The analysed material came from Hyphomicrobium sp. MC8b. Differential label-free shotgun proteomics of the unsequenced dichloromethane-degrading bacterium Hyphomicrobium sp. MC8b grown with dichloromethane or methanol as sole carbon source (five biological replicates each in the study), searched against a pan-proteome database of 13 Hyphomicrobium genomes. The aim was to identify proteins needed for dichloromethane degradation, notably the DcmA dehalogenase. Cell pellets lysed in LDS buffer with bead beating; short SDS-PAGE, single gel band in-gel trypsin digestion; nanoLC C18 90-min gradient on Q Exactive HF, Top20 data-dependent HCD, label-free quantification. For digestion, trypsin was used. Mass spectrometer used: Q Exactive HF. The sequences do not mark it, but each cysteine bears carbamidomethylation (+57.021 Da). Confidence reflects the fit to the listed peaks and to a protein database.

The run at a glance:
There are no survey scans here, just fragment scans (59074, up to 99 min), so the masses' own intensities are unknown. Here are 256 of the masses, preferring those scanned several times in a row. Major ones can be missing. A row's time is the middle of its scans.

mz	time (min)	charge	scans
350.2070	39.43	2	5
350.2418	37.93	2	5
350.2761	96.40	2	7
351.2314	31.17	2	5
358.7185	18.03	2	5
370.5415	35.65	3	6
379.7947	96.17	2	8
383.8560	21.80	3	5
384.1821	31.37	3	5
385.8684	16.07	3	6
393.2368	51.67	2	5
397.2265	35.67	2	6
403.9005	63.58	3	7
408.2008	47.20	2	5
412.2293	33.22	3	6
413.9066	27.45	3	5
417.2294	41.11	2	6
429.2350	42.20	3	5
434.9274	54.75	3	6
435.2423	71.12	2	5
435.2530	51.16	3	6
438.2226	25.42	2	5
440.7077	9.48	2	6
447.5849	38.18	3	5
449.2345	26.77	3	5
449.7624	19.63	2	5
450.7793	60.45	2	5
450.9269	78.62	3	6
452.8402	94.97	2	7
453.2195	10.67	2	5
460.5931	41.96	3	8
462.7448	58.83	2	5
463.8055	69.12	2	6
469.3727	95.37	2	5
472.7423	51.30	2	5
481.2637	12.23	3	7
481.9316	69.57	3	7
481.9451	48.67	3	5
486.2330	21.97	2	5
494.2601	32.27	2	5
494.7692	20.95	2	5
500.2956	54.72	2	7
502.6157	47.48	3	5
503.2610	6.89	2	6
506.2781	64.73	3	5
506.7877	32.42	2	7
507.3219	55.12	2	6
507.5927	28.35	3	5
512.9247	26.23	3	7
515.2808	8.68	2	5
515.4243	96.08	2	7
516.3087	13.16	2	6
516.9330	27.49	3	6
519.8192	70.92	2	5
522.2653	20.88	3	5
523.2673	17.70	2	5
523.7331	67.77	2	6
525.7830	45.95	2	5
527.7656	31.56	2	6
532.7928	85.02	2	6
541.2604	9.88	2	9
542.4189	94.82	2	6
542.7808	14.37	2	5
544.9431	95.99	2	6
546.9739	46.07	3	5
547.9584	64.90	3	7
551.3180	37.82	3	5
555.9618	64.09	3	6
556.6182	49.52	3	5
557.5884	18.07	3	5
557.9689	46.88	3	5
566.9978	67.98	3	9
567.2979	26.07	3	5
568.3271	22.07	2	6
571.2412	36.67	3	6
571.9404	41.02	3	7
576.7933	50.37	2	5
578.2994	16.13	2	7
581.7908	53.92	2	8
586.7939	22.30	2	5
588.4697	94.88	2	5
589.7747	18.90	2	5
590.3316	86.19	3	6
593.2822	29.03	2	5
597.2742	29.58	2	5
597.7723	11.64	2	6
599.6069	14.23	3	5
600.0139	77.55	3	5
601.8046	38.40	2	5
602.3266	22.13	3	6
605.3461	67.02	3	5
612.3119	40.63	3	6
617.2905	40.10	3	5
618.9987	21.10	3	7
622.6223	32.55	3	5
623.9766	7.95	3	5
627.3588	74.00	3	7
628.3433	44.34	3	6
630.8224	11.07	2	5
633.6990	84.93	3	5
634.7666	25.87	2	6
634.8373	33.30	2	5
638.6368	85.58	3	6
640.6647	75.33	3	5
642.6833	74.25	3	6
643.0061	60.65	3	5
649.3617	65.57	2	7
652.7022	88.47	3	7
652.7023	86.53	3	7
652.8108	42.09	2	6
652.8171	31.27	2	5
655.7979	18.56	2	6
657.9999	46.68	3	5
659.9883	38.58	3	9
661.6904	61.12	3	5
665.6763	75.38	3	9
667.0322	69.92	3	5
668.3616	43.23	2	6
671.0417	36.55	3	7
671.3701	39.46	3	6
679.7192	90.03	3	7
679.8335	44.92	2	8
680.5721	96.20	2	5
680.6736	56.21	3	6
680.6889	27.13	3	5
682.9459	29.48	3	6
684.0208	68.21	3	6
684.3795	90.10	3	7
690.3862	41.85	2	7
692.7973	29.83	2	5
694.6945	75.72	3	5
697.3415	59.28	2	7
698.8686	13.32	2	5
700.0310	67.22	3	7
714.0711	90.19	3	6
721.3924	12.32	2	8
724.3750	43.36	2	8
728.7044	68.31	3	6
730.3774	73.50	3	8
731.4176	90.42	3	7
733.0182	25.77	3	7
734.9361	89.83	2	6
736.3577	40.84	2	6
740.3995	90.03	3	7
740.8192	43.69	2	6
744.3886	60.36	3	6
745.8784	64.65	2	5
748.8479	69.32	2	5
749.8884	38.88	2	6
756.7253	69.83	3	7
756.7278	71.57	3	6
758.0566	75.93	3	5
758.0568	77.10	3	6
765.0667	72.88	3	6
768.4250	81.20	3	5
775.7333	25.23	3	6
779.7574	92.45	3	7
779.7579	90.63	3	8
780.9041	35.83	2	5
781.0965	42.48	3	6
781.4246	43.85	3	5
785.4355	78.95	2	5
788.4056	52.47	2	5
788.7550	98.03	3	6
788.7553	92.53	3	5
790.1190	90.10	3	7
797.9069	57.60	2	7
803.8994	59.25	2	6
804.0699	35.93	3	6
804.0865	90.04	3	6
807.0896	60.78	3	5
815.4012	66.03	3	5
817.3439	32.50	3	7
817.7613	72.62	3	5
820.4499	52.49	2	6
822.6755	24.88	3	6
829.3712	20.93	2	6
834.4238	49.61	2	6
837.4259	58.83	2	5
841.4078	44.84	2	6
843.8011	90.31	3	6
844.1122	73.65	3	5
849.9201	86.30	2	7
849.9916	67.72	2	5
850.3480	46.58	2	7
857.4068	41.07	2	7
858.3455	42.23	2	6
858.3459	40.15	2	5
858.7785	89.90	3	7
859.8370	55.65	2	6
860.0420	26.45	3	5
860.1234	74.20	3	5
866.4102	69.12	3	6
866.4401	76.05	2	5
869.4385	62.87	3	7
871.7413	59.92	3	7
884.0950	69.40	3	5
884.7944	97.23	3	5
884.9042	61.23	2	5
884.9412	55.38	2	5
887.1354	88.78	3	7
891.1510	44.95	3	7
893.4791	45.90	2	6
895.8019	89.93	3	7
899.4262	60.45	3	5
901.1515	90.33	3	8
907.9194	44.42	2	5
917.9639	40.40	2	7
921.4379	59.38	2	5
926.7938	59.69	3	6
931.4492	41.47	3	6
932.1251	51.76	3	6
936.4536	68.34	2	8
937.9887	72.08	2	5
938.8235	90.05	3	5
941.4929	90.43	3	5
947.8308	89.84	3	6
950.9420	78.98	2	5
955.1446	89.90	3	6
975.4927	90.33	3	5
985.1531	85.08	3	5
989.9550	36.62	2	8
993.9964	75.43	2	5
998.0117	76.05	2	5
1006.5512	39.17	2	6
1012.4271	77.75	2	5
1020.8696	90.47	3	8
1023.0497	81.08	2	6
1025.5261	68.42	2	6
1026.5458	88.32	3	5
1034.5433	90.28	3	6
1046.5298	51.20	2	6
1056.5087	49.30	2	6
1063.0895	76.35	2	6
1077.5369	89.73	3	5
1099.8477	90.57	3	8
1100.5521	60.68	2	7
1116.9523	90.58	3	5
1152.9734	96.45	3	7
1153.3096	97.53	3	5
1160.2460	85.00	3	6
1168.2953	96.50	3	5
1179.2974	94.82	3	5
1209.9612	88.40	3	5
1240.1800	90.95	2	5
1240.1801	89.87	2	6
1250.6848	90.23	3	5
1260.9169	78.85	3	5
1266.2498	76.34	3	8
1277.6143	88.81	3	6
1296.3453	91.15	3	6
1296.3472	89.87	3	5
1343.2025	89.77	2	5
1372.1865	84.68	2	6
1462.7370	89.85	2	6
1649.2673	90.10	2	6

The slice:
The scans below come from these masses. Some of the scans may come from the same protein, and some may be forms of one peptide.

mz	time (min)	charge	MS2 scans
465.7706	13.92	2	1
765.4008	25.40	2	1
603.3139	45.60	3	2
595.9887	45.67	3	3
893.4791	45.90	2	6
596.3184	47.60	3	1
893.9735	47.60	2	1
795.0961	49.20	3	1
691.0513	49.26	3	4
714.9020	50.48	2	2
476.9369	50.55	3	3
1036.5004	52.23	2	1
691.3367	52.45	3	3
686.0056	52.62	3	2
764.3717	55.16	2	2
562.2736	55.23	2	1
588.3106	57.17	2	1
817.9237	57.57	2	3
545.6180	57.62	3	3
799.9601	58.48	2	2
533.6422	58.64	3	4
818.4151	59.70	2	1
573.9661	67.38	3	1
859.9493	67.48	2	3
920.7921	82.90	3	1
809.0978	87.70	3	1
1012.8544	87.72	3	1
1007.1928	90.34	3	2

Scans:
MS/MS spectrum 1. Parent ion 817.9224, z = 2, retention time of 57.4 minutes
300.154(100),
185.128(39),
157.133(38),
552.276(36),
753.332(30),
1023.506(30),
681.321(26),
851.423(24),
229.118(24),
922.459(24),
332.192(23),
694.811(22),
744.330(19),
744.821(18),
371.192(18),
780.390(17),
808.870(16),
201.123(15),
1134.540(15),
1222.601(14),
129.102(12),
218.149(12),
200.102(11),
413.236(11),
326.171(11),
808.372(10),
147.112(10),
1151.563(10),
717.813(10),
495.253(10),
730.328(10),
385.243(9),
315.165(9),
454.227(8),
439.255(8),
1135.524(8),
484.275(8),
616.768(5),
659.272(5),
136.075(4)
Peak labels: 147.112 -> y1; 218.149 -> y2; 332.192 -> y3; 495.253 -> y4; 552.276 -> y5; 681.321 -> y6; 780.390 -> y7; 851.423 -> y8; 922.459 -> y9; 1023.506 -> y10; 1151.563 -> y11; 1222.601 -> y12; 185.128 -> b2; 300.154 -> b3; 413.236 -> b4; 484.275 -> b5; 129.102 -> y1-18; 201.123 -> y2-17; 315.165 -> y3-17; 1134.540 -> y11-17; 157.133 -> a2; 385.243 -> a4; 200.102 -> internal-AQ; 229.118 -> internal-LD; 371.192 -> internal-AAVE; 136.075 -> imm Y
Shortlist: {"ALDLAQTAAVEGYNAK": "firm, 99%"}

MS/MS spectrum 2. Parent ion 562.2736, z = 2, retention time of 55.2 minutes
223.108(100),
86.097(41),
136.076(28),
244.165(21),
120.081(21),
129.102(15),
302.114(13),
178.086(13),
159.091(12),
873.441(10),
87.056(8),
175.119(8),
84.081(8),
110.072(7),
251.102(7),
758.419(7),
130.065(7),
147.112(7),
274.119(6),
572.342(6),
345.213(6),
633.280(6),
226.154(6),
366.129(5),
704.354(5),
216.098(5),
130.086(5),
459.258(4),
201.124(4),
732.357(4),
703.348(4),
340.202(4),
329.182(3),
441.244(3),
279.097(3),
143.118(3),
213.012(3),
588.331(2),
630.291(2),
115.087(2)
Peak labels: 147.112 -> y1; 244.165 -> y2; 345.213 -> y3; 459.258 -> y4; 572.342 -> y5; 758.419 -> y6; 873.441 -> y7; 251.102 -> b2; 366.129 -> b3; 129.102 -> y1-18; 130.086 -> y1-17; 226.154 -> y2-18; 441.244 -> y4-18; 223.108 -> a2; 216.098 -> internal-NT; 274.119 -> internal-DW-28; 279.097 -> internal-YD; 302.114 -> internal-DW; 329.182 -> internal-LNT; 84.081 -> imm K-17; 86.097 -> imm L/I; 87.056 -> imm N; 136.076 -> imm Y; 159.091 -> imm W
Shortlist: {"SYDWLNTPK": "firm, 99%"}

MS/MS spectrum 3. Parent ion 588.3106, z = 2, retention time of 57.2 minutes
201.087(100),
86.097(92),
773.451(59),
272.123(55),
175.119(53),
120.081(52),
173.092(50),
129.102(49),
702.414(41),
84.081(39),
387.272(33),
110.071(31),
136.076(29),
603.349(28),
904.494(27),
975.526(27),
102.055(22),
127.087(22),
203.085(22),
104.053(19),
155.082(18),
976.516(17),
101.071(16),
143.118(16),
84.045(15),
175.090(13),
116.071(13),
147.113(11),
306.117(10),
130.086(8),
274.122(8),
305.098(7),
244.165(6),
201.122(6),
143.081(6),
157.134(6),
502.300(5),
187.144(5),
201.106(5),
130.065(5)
Peak labels: no assignments
Shortlist: none found

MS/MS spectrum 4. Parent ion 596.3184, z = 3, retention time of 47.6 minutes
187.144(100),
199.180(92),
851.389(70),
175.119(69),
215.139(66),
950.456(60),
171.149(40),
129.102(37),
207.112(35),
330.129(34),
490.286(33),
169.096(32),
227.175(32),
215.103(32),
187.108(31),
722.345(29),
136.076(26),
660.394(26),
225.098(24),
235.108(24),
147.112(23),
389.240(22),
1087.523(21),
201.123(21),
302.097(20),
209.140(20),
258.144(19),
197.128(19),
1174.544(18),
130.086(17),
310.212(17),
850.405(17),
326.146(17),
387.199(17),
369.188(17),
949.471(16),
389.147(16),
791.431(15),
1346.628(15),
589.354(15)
Peak labels: 175.119 -> y1; 387.199 -> y3; 722.345 -> y6; 851.389 -> y7; 950.456 -> y8; 1087.523 -> y9; 1174.544 -> y10; 1346.628 -> y12; 227.175 -> b2; 369.188 -> y3-18; 310.212 -> b3-18; 199.180 -> a2; 326.146 -> internal-TSH; 136.076 -> imm Y
Shortlist: {"ILTIATSHVEYATPN[+0.9840]R": "firm, 98%"}

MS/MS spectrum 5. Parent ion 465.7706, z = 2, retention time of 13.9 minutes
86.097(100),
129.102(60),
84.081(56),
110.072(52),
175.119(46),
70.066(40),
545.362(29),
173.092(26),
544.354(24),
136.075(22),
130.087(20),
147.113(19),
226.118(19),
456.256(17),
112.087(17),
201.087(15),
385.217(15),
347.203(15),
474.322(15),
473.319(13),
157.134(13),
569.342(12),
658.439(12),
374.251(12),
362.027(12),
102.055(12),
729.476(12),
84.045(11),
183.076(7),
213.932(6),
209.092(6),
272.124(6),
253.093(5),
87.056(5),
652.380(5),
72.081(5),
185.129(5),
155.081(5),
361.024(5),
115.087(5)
Peak labels: no assignments
Shortlist: none found

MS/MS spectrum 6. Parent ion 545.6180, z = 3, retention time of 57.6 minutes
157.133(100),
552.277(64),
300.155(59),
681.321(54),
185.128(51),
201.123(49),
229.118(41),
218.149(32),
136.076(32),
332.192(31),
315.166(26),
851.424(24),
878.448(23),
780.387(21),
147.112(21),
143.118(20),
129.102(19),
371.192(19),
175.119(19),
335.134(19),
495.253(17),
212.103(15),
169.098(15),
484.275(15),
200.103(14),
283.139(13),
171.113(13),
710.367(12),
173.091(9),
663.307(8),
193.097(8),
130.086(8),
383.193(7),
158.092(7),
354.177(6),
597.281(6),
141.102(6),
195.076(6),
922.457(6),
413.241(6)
The same neutral mass as scan 1, in a different charge state and at about the same time. Recurring here: that scan's y2, y3, y4, y5, y6, y7, y8 and y9.
Peak labels: 147.112 -> y1; 218.149 -> y2; 332.192 -> y3; 495.253 -> y4; 552.277 -> y5; 681.321 -> y6; 780.387 -> y7; 851.424 -> y8; 922.457 -> y9; 185.128 -> b2; 300.155 -> b3; 413.241 -> b4; 484.275 -> b5; 129.102 -> y1-18; 130.086 -> y1-17; 201.123 -> y2-17; 315.166 -> y3-17; 663.307 -> y6-18; 157.133 -> a2; 143.118 -> internal-AV-28; 171.113 -> internal-AV; 173.091 -> internal-TA; 200.103 -> internal-AQ; 229.118 -> internal-LD; 335.134 -> internal-GYN; 371.192 -> internal-AAVE; 136.076 -> imm Y
Shortlist: {"ALDLAQTAAVEGYNAK": "firm, 99%"}

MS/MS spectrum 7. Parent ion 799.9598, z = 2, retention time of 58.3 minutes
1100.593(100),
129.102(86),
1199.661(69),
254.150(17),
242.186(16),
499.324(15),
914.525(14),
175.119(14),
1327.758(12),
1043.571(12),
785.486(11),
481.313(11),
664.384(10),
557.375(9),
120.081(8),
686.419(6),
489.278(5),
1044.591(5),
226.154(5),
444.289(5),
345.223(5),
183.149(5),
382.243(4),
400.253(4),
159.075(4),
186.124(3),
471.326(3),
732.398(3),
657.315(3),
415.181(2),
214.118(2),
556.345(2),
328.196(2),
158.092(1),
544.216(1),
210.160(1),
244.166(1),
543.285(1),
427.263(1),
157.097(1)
Peak labels: 175.119 -> y1; 345.223 -> y3; 444.289 -> y4; 557.375 -> y5; 686.419 -> y6; 785.486 -> y7; 914.525 -> y8; 1043.571 -> y9; 1100.593 -> y10; 1199.661 -> y11; 1327.758 -> y12; 664.384 -> y12^2; 159.075 -> b2; 400.253 -> b4; 499.324 -> b5; 556.345 -> b6; 158.092 -> y1-17; 328.196 -> y3-17; 427.263 -> y4-17; 254.150 -> b3-18; 382.243 -> b4-18; 481.313 -> b5-18; 244.166 -> a3; 471.326 -> a5; 129.102 -> internal-VG-28; 157.097 -> internal-VG; 242.186 -> internal-IK; 415.181 -> internal-VGEE
Shortlist: {"GTIKVGEEVEIVGIR": "firm, 99%"}

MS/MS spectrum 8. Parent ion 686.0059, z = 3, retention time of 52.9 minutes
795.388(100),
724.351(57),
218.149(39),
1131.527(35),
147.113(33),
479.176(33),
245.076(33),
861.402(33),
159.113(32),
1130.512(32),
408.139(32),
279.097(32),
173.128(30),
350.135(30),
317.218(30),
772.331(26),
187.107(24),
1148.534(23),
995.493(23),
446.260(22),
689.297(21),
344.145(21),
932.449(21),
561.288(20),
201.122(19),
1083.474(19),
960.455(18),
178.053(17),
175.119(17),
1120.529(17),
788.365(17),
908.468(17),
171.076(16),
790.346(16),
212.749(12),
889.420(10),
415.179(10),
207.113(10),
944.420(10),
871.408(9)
Peak labels: 147.113 -> y1; 218.149 -> y2; 317.218 -> y3; 159.113 -> y3^2; 446.260 -> y4; 561.288 -> y5; 724.351 -> y6; 795.388 -> y7; 908.468 -> y8; 187.107 -> b2; 960.455 -> b9; 1148.534 -> b11; 201.122 -> y2-17; 1130.512 -> b11-18; 245.076 -> internal-DE; 279.097 -> internal-YD; 344.145 -> internal-DEV; 350.135 -> internal-AYD; 408.139 -> internal-YDE; 415.179 -> internal-DEVA; 479.176 -> internal-AYDE
Shortlist: {"VSADRGWTSTSIAYDEVAK": "firm, 99%"}

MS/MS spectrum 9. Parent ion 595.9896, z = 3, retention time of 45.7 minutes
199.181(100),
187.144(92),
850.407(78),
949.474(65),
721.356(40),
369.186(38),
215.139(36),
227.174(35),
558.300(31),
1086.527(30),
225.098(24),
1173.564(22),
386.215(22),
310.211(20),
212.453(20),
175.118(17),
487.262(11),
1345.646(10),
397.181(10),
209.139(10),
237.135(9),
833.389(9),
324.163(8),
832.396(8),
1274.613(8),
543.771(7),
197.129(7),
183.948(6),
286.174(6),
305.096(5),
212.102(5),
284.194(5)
Compared with scan 4, the neutral mass is about 0.99 Da lighter. The peaks in common include scan 4's b2 and y1. Moved by the same mass: scan 4's y3 to 386.215, y6 to 721.356, y7 to 850.407, y8 to 949.474, y9 to 1086.527.
Peak labels: 175.118 -> y1; 386.215 -> y3; 487.262 -> y4; 558.300 -> y5; 721.356 -> y6; 850.407 -> y7; 949.474 -> y8; 1086.527 -> y9; 543.771 -> y9^2; 1173.564 -> y10; 1274.613 -> y11; 1345.646 -> y12; 227.174 -> b2; 369.186 -> y3-17; 832.396 -> y7-18; 833.389 -> y7-17; 310.211 -> b3-18; 199.181 -> a2; 187.144 -> internal-LT-28; 197.129 -> internal-LT-18; 209.139 -> internal-HV-28; 212.102 -> internal-PN; 215.139 -> internal-LT; 225.098 -> internal-SH; 237.135 -> internal-HV; 286.174 -> internal-TIA; 397.181 -> internal-ATSH
Shortlist: {"ILTIATSHVEYATPNR": "firm, 99%"}

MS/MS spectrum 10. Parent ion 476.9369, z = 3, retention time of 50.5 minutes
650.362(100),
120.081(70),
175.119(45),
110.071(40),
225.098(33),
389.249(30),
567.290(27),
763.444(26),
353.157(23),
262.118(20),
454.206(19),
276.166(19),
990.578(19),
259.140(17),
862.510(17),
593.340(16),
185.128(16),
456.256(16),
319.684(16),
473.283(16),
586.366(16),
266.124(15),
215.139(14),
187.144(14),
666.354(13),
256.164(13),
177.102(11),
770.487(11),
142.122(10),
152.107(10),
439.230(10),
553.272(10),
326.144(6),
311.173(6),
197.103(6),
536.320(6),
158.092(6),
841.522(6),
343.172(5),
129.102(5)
Peak labels: 175.119 -> y1; 276.166 -> y2; 389.249 -> y3; 536.320 -> y4; 593.340 -> y5; 650.362 -> y6; 763.444 -> y7; 862.510 -> y8; 990.578 -> y9; 215.139 -> b2; 439.230 -> b4; 567.290 -> b5; 666.354 -> b6; 158.092 -> y1-17; 259.140 -> y2-17; 187.144 -> a2; 197.103 -> internal-SH-28; 225.098 -> internal-SH; 262.118 -> internal-GGF; 266.124 -> internal-HQ; 326.144 -> internal-TSH; 353.157 -> internal-SHQ; 454.206 -> internal-TSHQ; 110.071 -> imm H; 120.081 -> imm F
Shortlist: {"LTSHQVIGGFLTR": "firm, 99%"}

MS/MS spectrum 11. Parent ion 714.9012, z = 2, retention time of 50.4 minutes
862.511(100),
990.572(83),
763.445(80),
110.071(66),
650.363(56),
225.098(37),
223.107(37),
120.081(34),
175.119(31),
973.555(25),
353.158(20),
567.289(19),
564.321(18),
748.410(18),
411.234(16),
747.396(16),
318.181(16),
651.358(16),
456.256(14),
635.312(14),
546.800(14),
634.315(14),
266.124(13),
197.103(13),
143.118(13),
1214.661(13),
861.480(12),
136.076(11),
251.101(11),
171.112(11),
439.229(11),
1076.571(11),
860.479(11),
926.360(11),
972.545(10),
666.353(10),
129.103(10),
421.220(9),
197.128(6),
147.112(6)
The same neutral mass as scan 10, in a different charge state and at about the same time. Recurring here: scan 10's b4, b5, b6, y1, y6, y7, y8 and y9.
Peak labels: 175.119 -> y1; 650.363 -> y6; 763.445 -> y7; 862.511 -> y8; 990.572 -> y9; 564.321 -> y10^2; 1214.661 -> y11; 439.229 -> b4; 567.289 -> b5; 666.353 -> b6; 973.555 -> y9-17; 197.128 -> b2-18; 421.220 -> b4-18; 411.234 -> a4; 143.118 -> internal-IG-28; 171.112 -> internal-IG; 197.103 -> internal-SH-28; 225.098 -> internal-SH; 266.124 -> internal-HQ; 318.181 -> internal-GFL; 353.158 -> internal-SHQ; 110.071 -> imm H; 120.081 -> imm F
Shortlist: {"LTSHQVIGGFLTR": "firm, 99%"}

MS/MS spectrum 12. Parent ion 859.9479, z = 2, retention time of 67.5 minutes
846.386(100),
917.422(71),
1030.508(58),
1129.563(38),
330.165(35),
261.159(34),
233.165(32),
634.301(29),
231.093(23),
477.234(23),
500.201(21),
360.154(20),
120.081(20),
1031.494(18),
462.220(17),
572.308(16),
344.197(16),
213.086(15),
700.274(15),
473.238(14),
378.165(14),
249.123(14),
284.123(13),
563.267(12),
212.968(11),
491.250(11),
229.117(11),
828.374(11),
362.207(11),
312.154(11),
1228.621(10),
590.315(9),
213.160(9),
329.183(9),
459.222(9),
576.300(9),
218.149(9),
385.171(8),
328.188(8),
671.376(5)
Peak labels: 218.149 -> y2; 462.220 -> y4; 563.267 -> y5; 634.301 -> y6; 846.386 -> y8; 917.422 -> y9; 459.222 -> y9^2; 1030.508 -> y10; 1129.563 -> y11; 1228.621 -> y12; 261.159 -> b2; 362.207 -> b3; 491.250 -> b4; 590.315 -> b5; 329.183 -> y3-18; 330.165 -> y3-17; 828.374 -> y8-18; 344.197 -> b3-18; 473.238 -> b4-18; 572.308 -> b5-18; 671.376 -> b6-18; 233.165 -> a2; 213.086 -> internal-PD; 213.160 -> internal-VI; 229.117 -> internal-EV; 249.123 -> internal-FT; 284.123 -> internal-APD; 328.188 -> internal-EVV; 360.154 -> internal-FTE-18; 378.165 -> internal-FTE; 385.171 -> internal-PDAT; 477.234 -> internal-FTEV; 500.201 -> internal-PDATD; 120.081 -> imm F
Shortlist: {"IFTEVVIAPDATDEAK": "firm, 99%"}

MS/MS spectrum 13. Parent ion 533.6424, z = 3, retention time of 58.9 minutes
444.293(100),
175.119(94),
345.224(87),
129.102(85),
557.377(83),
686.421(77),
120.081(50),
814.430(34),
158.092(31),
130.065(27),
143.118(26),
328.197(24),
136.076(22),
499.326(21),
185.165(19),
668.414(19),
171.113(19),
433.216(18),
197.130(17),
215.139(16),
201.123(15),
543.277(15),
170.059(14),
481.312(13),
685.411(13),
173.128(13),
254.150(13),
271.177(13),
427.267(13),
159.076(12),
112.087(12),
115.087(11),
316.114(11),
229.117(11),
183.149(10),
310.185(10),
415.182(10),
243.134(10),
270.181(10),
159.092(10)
The same neutral mass as scan 7, at another charge. Recurring here: scan 7's b2, b5, y1, y3, y4, y5 and y6.
Peak labels: 175.119 -> y1; 345.224 -> y3; 444.293 -> y4; 557.377 -> y5; 686.421 -> y6; 159.076 -> b2; 499.326 -> b5; 814.430 -> b8; 158.092 -> y1-17; 271.177 -> y2-17; 328.197 -> y3-17; 427.267 -> y4-17; 668.414 -> y6-18; 254.150 -> b3-18; 481.312 -> b5-18; 143.118 -> internal-GI-28; 171.113 -> internal-GI; 197.130 -> internal-TI-18; 201.123 -> internal-EV-28; 215.139 -> internal-TI; 229.117 -> internal-EV; 243.134 -> internal-EI; 270.181 -> internal-IVG; 316.114 -> internal-GEE; 415.182 -> internal-VGEE; 112.087 -> imm R-17
Shortlist: {"GTIKVGEEVEIVGIR": "firm, 99%"}

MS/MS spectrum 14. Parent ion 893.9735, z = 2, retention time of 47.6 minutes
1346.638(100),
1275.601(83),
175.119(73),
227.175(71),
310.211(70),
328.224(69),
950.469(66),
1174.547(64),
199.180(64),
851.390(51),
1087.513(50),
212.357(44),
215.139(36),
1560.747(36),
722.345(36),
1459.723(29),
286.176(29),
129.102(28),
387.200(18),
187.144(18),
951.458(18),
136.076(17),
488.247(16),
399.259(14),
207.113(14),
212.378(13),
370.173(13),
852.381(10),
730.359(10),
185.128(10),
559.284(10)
Same neutral mass as scan 4, at another charge and at about the same time. Recurring here: that scan's y1, y3, y6, y7, y8, y9, y10 and y12.
Peak labels: 175.119 -> y1; 387.200 -> y3; 488.247 -> y4; 559.284 -> y5; 722.345 -> y6; 851.390 -> y7; 950.469 -> y8; 1087.513 -> y9; 1174.547 -> y10; 1275.601 -> y11; 1346.638 -> y12; 1459.723 -> y13; 730.359 -> y13^2; 1560.747 -> y14; 227.175 -> b2; 328.224 -> b3; 370.173 -> y3-17; 310.211 -> b3-18; 199.180 -> a2; 185.128 -> internal-IA; 187.144 -> internal-LT-28; 215.139 -> internal-LT; 286.176 -> internal-TIA; 399.259 -> internal-LTIA; 136.076 -> imm Y
Shortlist: {"ILTIATSHVEYATPN[+0.9840]R": "firm, 98%"}

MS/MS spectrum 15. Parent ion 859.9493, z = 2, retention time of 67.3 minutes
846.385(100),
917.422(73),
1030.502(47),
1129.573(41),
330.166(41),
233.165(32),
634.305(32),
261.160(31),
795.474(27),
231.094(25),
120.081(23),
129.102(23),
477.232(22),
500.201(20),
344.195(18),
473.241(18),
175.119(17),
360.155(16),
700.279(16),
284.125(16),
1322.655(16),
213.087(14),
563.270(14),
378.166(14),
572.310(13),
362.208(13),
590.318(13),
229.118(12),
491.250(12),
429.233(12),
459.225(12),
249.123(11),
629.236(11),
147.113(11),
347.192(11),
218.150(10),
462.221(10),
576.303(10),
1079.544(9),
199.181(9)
The same precursor as scan 12 and at about the same time. Recurring here: that scan's y2, y4, y5, y6, y8, y9, y10 and y11.
Peak labels: 147.113 -> y1; 218.150 -> y2; 347.192 -> y3; 462.221 -> y4; 563.270 -> y5; 634.305 -> y6; 846.385 -> y8; 917.422 -> y9; 1030.502 -> y10; 1129.573 -> y11; 261.160 -> b2; 362.208 -> b3; 491.250 -> b4; 590.318 -> b5; 129.102 -> y1-18; 330.166 -> y3-17; 344.195 -> b3-18; 473.241 -> b4-18; 572.310 -> b5-18; 233.165 -> a2; 213.087 -> internal-PD; 229.118 -> internal-EV; 249.123 -> internal-FT; 284.125 -> internal-APD; 360.155 -> internal-FTE-18; 378.166 -> internal-FTE; 429.233 -> internal-TEVV; 477.232 -> internal-FTEV; 500.201 -> internal-PDATD; 120.081 -> imm F
Shortlist: {"IFTEVVIAPDATDEAK": "firm, 99%"}

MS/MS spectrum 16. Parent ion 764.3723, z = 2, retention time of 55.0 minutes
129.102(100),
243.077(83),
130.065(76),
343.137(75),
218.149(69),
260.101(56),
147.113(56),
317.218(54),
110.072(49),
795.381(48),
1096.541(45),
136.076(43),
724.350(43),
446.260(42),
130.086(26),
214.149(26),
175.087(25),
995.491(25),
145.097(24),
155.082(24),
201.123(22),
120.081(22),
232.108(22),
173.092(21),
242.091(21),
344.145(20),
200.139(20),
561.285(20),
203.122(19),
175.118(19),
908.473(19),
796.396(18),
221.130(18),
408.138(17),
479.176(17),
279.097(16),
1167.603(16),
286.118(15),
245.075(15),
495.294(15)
Against scan 8, the neutral mass is about 528.27 Da lighter. Recurring here: that scan's y1, y2, y3, y4, y5, y6, y7 and y8.
Peak labels: 147.113 -> y1; 218.149 -> y2; 317.218 -> y3; 446.260 -> y4; 561.285 -> y5; 724.350 -> y6; 795.381 -> y7; 908.473 -> y8; 995.491 -> y9; 1096.541 -> y10; 129.102 -> y1-18; 130.086 -> y1-17; 200.139 -> y2-18; 201.123 -> y2-17; 344.145 -> internal-DEV; 408.138 -> internal-YDE; 479.176 -> internal-AYDE; 136.076 -> imm Y
Shortlist: {"GWTSTSIAYDEVAK": "firm, 99%"}

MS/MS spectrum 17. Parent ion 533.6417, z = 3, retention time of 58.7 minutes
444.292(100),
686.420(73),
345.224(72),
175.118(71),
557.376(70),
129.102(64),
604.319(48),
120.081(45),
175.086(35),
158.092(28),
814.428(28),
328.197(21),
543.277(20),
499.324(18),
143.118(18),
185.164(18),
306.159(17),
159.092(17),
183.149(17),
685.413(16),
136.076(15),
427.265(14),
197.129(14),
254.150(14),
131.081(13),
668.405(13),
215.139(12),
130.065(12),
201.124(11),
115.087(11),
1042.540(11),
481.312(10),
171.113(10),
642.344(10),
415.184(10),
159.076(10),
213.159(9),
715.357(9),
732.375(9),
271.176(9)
Same neutral mass as scan 7, at another charge and at about the same time. The peaks in common include scan 7's b2, b5, y1, y3, y4, y5 and y6.
Peak labels: 175.118 -> y1; 345.224 -> y3; 444.292 -> y4; 557.376 -> y5; 686.420 -> y6; 159.076 -> b2; 499.324 -> b5; 814.428 -> b8; 1042.540 -> b10; 158.092 -> y1-17; 271.176 -> y2-17; 328.197 -> y3-17; 427.265 -> y4-17; 668.405 -> y6-18; 254.150 -> b3-18; 481.312 -> b5-18; 131.081 -> a2; 143.118 -> internal-GI-28; 171.113 -> internal-GI; 185.164 -> internal-IV-28; 197.129 -> internal-TI-18; 213.159 -> internal-IV; 215.139 -> internal-TI; 415.184 -> internal-VGEE
Shortlist: {"GTIKVGEEVEIVGIR": "firm, 99%"}

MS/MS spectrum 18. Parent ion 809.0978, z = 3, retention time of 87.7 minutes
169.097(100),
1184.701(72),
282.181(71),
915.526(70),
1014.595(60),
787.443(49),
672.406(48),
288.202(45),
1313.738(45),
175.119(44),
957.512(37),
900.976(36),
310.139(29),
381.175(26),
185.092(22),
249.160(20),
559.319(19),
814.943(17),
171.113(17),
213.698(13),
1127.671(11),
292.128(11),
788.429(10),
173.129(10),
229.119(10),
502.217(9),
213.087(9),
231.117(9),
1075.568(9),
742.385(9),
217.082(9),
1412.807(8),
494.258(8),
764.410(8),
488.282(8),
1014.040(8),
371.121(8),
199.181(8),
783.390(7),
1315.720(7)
Peak labels: 175.119 -> y1; 288.202 -> y2; 488.282 -> y4; 559.319 -> y5; 672.406 -> y6; 787.443 -> y7; 915.526 -> y8; 1014.595 -> y9; 1127.671 -> y10; 1184.701 -> y11; 1412.807 -> y13; 764.410 -> y14^2; 814.943 -> y15^2; 900.976 -> y17^2; 957.512 -> y18^2; 1014.040 -> y19^2; 213.087 -> b2-18; 310.139 -> b3-18; 381.175 -> b4-18; 494.258 -> b5-18; 169.097 -> internal-PA; 171.113 -> internal-LG; 217.082 -> internal-DT; 229.119 -> internal-DI; 282.181 -> internal-PAL
Shortlist: {"ETPALLGDTDIDGLVKDLAAELR": "firm, 99%"}

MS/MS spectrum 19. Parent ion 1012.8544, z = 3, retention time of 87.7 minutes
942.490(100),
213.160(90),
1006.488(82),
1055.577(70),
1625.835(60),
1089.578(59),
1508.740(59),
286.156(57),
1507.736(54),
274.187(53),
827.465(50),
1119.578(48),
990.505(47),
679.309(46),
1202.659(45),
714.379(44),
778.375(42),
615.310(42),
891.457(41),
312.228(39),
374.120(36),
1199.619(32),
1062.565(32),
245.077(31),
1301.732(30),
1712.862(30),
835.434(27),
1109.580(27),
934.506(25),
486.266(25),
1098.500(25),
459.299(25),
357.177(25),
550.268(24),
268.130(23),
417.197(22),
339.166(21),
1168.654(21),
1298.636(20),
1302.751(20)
Peak labels: 274.187 -> y2; 550.268 -> y4; 679.309 -> y5; 778.375 -> y6; 891.457 -> y7; 1006.488 -> y8; 1119.578 -> y9; 213.160 -> b2; 312.228 -> b3; 459.299 -> b4; 1089.578 -> b9; 1202.659 -> b10; 1301.732 -> b11; 486.266 -> y4-64; 615.310 -> y5-64; 714.379 -> y6-64; 827.465 -> y7-64; 942.490 -> y8-64; 1055.577 -> y9-64; 1168.654 -> y10-64
Shortlist: {"IVVFLNKCDIVEDQELLDLVEM[+15.9949]EVR via the M+2 peak": "fair, 75%", "IVVFLNKCDIVEDEELLDLVEM[+15.9949]EVR via the M+1 peak": "speculative, 15%", "IVVFLNKCDIVEDQ[+0.9840]ELLDLVEM[+15.9949]EVR via the M+1 peak": "speculative, 5%"}

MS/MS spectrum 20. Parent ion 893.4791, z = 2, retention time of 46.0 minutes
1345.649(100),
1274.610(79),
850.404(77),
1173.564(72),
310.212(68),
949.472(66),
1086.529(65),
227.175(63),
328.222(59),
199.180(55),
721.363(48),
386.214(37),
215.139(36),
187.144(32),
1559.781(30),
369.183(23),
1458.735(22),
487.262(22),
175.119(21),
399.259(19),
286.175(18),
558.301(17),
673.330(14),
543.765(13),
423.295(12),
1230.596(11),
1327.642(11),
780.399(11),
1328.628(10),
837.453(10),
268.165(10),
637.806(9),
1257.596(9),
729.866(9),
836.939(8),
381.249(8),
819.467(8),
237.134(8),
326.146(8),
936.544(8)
Same neutral mass as scan 9, at another charge and at about the same time. The peaks in common include scan 9's y6, y7, y8, y9, y9^2, y10, y11 and y12.
Peak labels: 175.119 -> y1; 386.214 -> y3; 487.262 -> y4; 558.301 -> y5; 721.363 -> y6; 850.404 -> y7; 949.472 -> y8; 1086.529 -> y9; 543.765 -> y9^2; 1173.564 -> y10; 1274.610 -> y11; 637.806 -> y11^2; 1345.649 -> y12; 673.330 -> y12^2; 1458.735 -> y13; 729.866 -> y13^2; 1559.781 -> y14; 780.399 -> y14^2; 836.939 -> y15^2; 227.175 -> b2; 328.222 -> b3; 936.544 -> b9; 369.183 -> y3-17; 1257.596 -> y11-17; 1327.642 -> y12-18; 1328.628 -> y12-17; 310.212 -> b3-18; 423.295 -> b4-18; 819.467 -> b8-18; 199.180 -> a2; 187.144 -> internal-LT-28; 215.139 -> internal-LT; 237.134 -> internal-HV; 268.165 -> internal-TIA-18; 286.175 -> internal-TIA; 326.146 -> internal-TSH; 399.259 -> internal-LTIA
Shortlist: {"ILTIATSHVEYATPNR": "firm, 99%"}

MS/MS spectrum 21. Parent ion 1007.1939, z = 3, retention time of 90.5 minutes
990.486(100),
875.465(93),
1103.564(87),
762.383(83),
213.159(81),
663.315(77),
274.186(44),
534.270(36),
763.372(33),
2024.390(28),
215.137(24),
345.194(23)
Peak labels: 274.186 -> y2; 534.270 -> y4; 663.315 -> y5; 762.383 -> y6; 875.465 -> y7; 990.486 -> y8; 1103.564 -> y9; 213.159 -> b2
Shortlist: {"IVVFLNKCDIVEDEELLDLVEMEVR": "tentative, 50%", "IVVFLNKCDIVEDQELLDLVEMEVR via the M+1 peak": "speculative, 35%"}
More than one peptide fits the precursor and some of the fragments.

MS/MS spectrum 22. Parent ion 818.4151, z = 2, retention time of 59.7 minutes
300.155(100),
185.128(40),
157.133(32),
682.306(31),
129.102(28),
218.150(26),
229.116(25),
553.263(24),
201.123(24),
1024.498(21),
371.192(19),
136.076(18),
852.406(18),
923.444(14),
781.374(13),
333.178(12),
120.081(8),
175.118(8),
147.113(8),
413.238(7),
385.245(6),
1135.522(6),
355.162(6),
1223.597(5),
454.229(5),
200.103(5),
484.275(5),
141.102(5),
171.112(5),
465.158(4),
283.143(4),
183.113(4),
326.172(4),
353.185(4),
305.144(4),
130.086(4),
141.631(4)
Relative to scan 6, the neutral mass is about 0.98 Da heavier. Shared peaks include scan 6's b2, b3, b4, b5, y1 and y2. Shifted by that mass: that scan's y3 to 333.178, y5 to 553.263, y6 to 682.306, y7 to 781.374, y8 to 852.406.
Peak labels: 147.113 -> y1; 218.150 -> y2; 333.178 -> y3; 553.263 -> y5; 682.306 -> y6; 781.374 -> y7; 852.406 -> y8; 923.444 -> y9; 1024.498 -> y10; 1223.597 -> y12; 185.128 -> b2; 300.155 -> b3; 413.238 -> b4; 484.275 -> b5; 129.102 -> y1-18; 130.086 -> y1-17; 201.123 -> y2-17; 1135.522 -> y11-17; 157.133 -> a2; 385.245 -> a4; 171.112 -> internal-AV; 200.103 -> internal-AQ; 229.116 -> internal-LD; 371.192 -> internal-AAVE; 465.158 -> internal-EGYN[+0.9840]; 136.076 -> imm Y
Shortlist: {"ALDLAQTAAVEGYN[+0.9840]AK": "firm, 99%"}

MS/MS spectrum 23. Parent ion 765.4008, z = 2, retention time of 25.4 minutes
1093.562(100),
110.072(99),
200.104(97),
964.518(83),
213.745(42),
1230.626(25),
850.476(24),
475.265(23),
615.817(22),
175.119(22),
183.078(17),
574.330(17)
Peak labels: 175.119 -> y1; 475.265 -> y4; 574.330 -> y5; 850.476 -> y7; 964.518 -> y8; 1093.562 -> y9; 1230.626 -> y10; 615.817 -> y10^2; 200.104 -> b2; 183.078 -> b2-17; 110.072 -> imm H
Shortlist: {"AQVHENYIVAQTR via the M+1 peak": "firm, 99%"}

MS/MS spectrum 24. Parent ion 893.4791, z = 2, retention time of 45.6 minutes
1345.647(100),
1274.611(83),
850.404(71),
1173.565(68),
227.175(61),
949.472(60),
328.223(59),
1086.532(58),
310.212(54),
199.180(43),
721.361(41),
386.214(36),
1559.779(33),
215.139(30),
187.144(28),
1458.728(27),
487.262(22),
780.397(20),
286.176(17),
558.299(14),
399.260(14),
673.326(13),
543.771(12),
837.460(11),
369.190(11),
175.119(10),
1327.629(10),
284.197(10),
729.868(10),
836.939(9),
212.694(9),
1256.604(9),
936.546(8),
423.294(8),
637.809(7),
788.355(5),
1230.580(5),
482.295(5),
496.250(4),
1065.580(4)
The same precursor as scan 20 and at about the same time. The peaks in common include scan 20's y11^2, y12, y12^2, y13, y13^2, y14, y14^2 and y15^2.
Peak labels: 175.119 -> y1; 386.214 -> y3; 487.262 -> y4; 558.299 -> y5; 721.361 -> y6; 850.404 -> y7; 949.472 -> y8; 1086.532 -> y9; 543.771 -> y9^2; 1173.565 -> y10; 1274.611 -> y11; 637.809 -> y11^2; 1345.647 -> y12; 673.326 -> y12^2; 1458.728 -> y13; 729.868 -> y13^2; 1559.779 -> y14; 780.397 -> y14^2; 836.939 -> y15^2; 227.175 -> b2; 328.223 -> b3; 936.546 -> b9; 369.190 -> y3-17; 1256.604 -> y11-18; 1327.629 -> y12-18; 310.212 -> b3-18; 423.294 -> b4-18; 199.180 -> a2; 187.144 -> internal-LT-28; 215.139 -> internal-LT; 286.176 -> internal-TIA; 399.260 -> internal-LTIA
Shortlist: {"ILTIATSHVEYATPNR": "firm, 99%"}

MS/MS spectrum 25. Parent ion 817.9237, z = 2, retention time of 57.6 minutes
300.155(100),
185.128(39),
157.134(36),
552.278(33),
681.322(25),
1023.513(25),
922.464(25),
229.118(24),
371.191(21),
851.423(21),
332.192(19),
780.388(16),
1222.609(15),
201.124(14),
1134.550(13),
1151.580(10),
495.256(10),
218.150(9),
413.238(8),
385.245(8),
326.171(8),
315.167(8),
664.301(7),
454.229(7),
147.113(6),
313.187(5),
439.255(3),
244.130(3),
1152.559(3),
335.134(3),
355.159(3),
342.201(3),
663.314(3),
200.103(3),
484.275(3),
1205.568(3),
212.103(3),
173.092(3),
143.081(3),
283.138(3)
The same neutral mass as scan 6, at another charge and at about the same time. Shared peaks include scan 6's y2, y3, y4, y5, y6, y7, y8 and y9.
Peak labels: 147.113 -> y1; 218.150 -> y2; 332.192 -> y3; 495.256 -> y4; 552.278 -> y5; 681.322 -> y6; 780.388 -> y7; 851.423 -> y8; 922.464 -> y9; 1023.513 -> y10; 1151.580 -> y11; 1222.609 -> y12; 185.128 -> b2; 300.155 -> b3; 413.238 -> b4; 484.275 -> b5; 201.124 -> y2-17; 315.167 -> y3-17; 663.314 -> y6-18; 664.301 -> y6-17; 1134.550 -> y11-17; 1205.568 -> y12-17; 157.134 -> a2; 385.245 -> a4; 143.081 -> internal-AA; 173.092 -> internal-TA; 200.103 -> internal-AQ; 229.118 -> internal-LD; 244.130 -> internal-TAA; 313.187 -> internal-LAQ; 335.134 -> internal-GYN; 342.201 -> internal-LDL; 371.191 -> internal-AAVE
Shortlist: {"ALDLAQTAAVEGYNAK": "firm, 99%"}

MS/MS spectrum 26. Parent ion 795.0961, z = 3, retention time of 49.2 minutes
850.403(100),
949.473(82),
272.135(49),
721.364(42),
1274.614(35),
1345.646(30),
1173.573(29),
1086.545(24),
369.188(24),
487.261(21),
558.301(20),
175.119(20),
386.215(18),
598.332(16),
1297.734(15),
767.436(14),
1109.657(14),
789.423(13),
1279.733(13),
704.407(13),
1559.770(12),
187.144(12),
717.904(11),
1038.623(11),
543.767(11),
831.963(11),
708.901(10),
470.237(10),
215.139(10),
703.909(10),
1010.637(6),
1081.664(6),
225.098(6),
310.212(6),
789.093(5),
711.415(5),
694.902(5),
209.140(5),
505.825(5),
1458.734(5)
Against scan 9, the neutral mass is about 597.32 Da heavier. Recurring here: that scan's y6, y7, y8, y9, y9^2, y10, y11 and y12.
Peak labels: 175.119 -> y1; 386.215 -> y3; 487.261 -> y4; 558.301 -> y5; 721.364 -> y6; 850.403 -> y7; 949.473 -> y8; 1086.545 -> y9; 543.767 -> y9^2; 1173.573 -> y10; 1274.614 -> y11; 1345.646 -> y12; 1458.734 -> y13; 1559.770 -> y14; 272.135 -> b2; 369.188 -> b3; 470.237 -> b4; 598.332 -> b5; 711.415 -> b6; 1038.623 -> b9; 1109.657 -> b10; 1297.734 -> b12; 717.904 -> b13^2; 767.436 -> b14^2; 831.963 -> b15^2; 1279.733 -> b12-18; 708.901 -> b13-18^2; 1010.637 -> a9; 789.093 -> parent-18^3; 789.423 -> parent-17^3; 187.144 -> internal-LT-28; 215.139 -> internal-LT; 225.098 -> internal-SH
Shortlist: {"RDPTKILTIATSHVEYATPNR": "firm, 99%"}

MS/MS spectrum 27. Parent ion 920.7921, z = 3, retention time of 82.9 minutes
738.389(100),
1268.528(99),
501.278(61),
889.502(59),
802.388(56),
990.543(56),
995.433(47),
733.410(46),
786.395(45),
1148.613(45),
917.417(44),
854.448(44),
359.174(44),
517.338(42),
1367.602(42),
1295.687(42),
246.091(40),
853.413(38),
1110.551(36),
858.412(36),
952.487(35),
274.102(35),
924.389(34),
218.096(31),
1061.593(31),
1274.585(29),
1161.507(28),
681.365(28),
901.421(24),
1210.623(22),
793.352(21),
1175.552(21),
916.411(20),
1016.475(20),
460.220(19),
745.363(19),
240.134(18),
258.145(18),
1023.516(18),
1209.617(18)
Peak labels: 501.278 -> y4; 745.363 -> y6; 802.388 -> y7; 917.417 -> y8; 1016.475 -> y9; 246.091 -> b2; 359.174 -> b3; 460.220 -> b4; 1161.507 -> b12; 1274.585 -> b13; 681.365 -> y6-64; 738.389 -> y7-64; 853.413 -> y8-64; 952.487 -> y9-64; 1023.516 -> y10-64; 1110.551 -> y11-64; 1209.617 -> y12-64; 218.096 -> a2; 240.134 -> internal-VSA-18; 258.145 -> internal-VSA; 1210.623 -> y12-64+i
Shortlist: {"NMITGAAQMDGAILVVSAVDGPM[+15.9949]PQTR via the M+1 peak": "fair, 75%", "NMITGAAQMDGAILVVSAVDGP[+15.9949]MPQTR via the M+1 peak": "speculative, 10%"}
Too few site-determining ions to place the modification firmly.

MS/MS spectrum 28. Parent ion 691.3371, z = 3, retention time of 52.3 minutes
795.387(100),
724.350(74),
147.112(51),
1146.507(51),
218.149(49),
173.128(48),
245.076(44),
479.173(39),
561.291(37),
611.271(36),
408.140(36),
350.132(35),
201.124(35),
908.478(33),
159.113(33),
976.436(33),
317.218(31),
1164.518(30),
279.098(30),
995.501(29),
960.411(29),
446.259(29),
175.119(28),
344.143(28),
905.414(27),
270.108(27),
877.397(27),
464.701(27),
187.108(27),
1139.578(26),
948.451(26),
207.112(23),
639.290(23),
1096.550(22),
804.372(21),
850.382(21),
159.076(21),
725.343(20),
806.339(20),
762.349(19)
Relative to scan 8, the neutral mass is about 15.99 Da heavier. The peaks in common include that scan's y2, y3, y3^2, y4, y5, y6, y7 and y8. Moved by the same mass: that scan's b11 to 1164.518.
Peak labels: 147.112 -> y1; 218.149 -> y2; 317.218 -> y3; 159.113 -> y3^2; 446.259 -> y4; 561.291 -> y5; 724.350 -> y6; 795.387 -> y7; 908.478 -> y8; 995.501 -> y9; 1096.550 -> y10; 187.108 -> b2; 1164.518 -> b11; 201.124 -> y2-17; 1146.507 -> b11-18; 159.076 -> internal-SA; 245.076 -> internal-DE; 279.098 -> internal-YD; 344.143 -> internal-DEV; 350.132 -> internal-AYD; 408.140 -> internal-YDE; 479.173 -> internal-AYDE
Shortlist: {"VSADRGW[+15.9949]TSTSIAYDEVAK": "fair, 65%"}

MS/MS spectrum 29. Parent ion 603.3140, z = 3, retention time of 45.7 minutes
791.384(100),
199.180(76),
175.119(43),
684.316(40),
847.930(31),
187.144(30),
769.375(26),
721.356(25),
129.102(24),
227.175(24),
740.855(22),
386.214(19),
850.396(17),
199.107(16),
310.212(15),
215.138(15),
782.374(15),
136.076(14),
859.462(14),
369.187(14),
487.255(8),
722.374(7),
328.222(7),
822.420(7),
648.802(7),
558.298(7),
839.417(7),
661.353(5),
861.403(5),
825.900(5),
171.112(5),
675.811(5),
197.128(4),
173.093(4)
Peak labels: no assignments
Shortlist: unknown

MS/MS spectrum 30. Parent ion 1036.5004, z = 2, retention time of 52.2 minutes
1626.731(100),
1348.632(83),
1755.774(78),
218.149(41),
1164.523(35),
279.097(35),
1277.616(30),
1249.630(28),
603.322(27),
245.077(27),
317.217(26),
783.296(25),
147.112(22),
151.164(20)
Peak labels: 147.112 -> y1; 218.149 -> y2; 317.217 -> y3; 1164.523 -> b11; 1277.616 -> b12; 1348.632 -> b13; 1626.731 -> b15; 1755.774 -> b16; 245.077 -> internal-DE; 279.097 -> internal-YD
Shortlist: {"VSADRGW[+15.9949]TSTSIAYDEVAK": "speculative, 35%"}

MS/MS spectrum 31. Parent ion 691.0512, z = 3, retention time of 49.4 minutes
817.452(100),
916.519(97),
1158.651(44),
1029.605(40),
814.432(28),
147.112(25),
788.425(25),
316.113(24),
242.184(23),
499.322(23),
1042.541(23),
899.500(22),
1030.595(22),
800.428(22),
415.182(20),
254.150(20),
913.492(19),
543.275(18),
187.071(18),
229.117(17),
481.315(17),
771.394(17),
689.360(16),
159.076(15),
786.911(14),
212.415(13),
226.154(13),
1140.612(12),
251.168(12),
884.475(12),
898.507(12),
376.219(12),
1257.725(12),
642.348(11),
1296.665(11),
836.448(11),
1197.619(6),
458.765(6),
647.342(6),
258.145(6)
Against scan 13, the neutral mass is about 472.23 Da heavier. The peaks in common include that scan's b2, b5 and b8. Shifted by that mass: that scan's y1 to 647.342 (y5 here), y3 to 817.452 (y7 here), y4 to 916.519 (y8 here), y5 to 1029.605 (y9 here), y6 to 1158.651 (y10 here).
Peak labels: 147.112 -> y1; 376.219 -> y3; 647.342 -> y5; 817.452 -> y7; 916.519 -> y8; 458.765 -> y8^2; 1029.605 -> y9; 1158.651 -> y10; 1257.725 -> y11; 786.911 -> y14^2; 836.448 -> y15^2; 159.076 -> b2; 499.322 -> b5; 814.432 -> b8; 913.492 -> b9; 1042.541 -> b10; 258.145 -> y2-17; 800.428 -> y7-17; 898.507 -> y8-18; 899.500 -> y8-17; 254.150 -> b3-18; 481.315 -> b5-18; 187.071 -> internal-GE; 229.117 -> internal-EV; 242.184 -> internal-IK; 316.113 -> internal-GEE; 415.182 -> internal-VGEE
Shortlist: {"GTIKVGEEVEIVGIRDTQK": "firm, 99%"}

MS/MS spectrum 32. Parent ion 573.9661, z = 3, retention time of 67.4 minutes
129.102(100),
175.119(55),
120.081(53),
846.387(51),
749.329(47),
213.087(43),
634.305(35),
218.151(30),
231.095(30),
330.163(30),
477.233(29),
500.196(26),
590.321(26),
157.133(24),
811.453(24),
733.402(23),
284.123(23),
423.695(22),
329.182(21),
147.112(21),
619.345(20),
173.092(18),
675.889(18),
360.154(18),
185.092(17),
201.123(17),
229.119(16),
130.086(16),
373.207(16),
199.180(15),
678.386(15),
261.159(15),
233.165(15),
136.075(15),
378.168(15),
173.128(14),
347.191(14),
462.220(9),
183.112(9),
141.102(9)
Peak labels: 147.112 -> y1; 218.151 -> y2; 347.191 -> y3; 462.220 -> y4; 634.305 -> y6; 749.329 -> y7; 846.387 -> y8; 423.695 -> y8^2; 261.159 -> b2; 590.321 -> b5; 129.102 -> y1-18; 130.086 -> y1-17; 201.123 -> y2-17; 329.182 -> y3-18; 330.163 -> y3-17; 233.165 -> a2; 173.092 -> internal-AT; 185.092 -> internal-PD-28; 213.087 -> internal-PD; 229.119 -> internal-EV; 284.123 -> internal-APD; 360.154 -> internal-FTE-18; 378.168 -> internal-FTE; 477.233 -> internal-FTEV; 500.196 -> internal-PDATD; 120.081 -> imm F
Shortlist: {"IFTEVVIAPDATDEAK via the M+1 peak": "firm, 99%"}

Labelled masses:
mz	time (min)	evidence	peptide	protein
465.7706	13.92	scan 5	no label	-
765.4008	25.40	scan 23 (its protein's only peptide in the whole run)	AQVHENYIVAQTR via the M+1 peak	mutL (rests on one peptide)
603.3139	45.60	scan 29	no label	-
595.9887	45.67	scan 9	ILTIATSHVEYATPNR	tuf
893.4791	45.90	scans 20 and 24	ILTIATSHVEYATPNR	tuf
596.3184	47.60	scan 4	ILTIATSHVEYATPN[+0.9840]R	tuf
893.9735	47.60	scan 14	ILTIATSHVEYATPN[+0.9840]R	tuf
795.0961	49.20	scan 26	RDPTKILTIATSHVEYATPNR	tuf
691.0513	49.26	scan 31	GTIKVGEEVEIVGIRDTQK	a variant or close relative of tuf
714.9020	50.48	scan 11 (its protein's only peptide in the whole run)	LTSHQVIGGFLTR	Uncharacterized protein (A0A1I7MTJ4) (rests on one peptide)
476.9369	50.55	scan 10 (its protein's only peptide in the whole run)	LTSHQVIGGFLTR	Uncharacterized protein (A0A1I7MTJ4) (rests on one peptide)
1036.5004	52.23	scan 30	VSADRGW[+15.9949]TSTSIAYDEVAK (only a guess)	tuf, if the peptide is right
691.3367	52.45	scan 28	VSADRGW[+15.9949]TSTSIAYDEVAK (uncertain)	tuf, if the peptide is right
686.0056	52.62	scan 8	VSADRGWTSTSIAYDEVAK	tuf
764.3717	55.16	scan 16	GWTSTSIAYDEVAK	tuf
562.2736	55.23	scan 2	SYDWLNTPK	thrB
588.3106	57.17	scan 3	no label	-
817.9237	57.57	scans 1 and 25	ALDLAQTAAVEGYNAK	-
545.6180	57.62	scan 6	ALDLAQTAAVEGYNAK	-
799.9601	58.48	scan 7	GTIKVGEEVEIVGIR	a variant or close relative of tuf
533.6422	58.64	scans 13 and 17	GTIKVGEEVEIVGIR	a variant or close relative of tuf
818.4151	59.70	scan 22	ALDLAQTAAVEGYN[+0.9840]AK	-
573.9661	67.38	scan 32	IFTEVVIAPDATDEAK via the M+1 peak	-
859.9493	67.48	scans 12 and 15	IFTEVVIAPDATDEAK	-
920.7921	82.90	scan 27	NMITGAAQMDGAILVVSAVDGPM[+15.9949]PQTR via the M+1 peak (site uncertain)	tuf
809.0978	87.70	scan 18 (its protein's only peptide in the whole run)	ETPALLGDTDIDGLVKDLAAELR	a variant or close relative of mutL (rests on one peptide)
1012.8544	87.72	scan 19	IVVFLNKCDIVEDQELLDLVEM[+15.9949]EVR via the M+2 peak (uncertain)	a variant or close relative of tuf
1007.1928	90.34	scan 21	IVVFLNKCDIVEDEELLDLVEMEVR (uncertain)	tuf, if the peptide is right

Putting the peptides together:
- Scans 4, 7, 8, 9, 13, 14, 16, 17, 19, 20, 24, 26, 27 and 31: 8 peptides of Elongation factor Tu (tuf, A0A1I7ND00, Hyphomicrobium facile) or of its close relatives. Scans 21, 28 and 30 may belong here too.
- Scans 18 and 23: 2 peptides of DNA mismatch repair protein MutL (mutL, A0A1I7NLT6, Hyphomicrobium facile) or of its close relatives.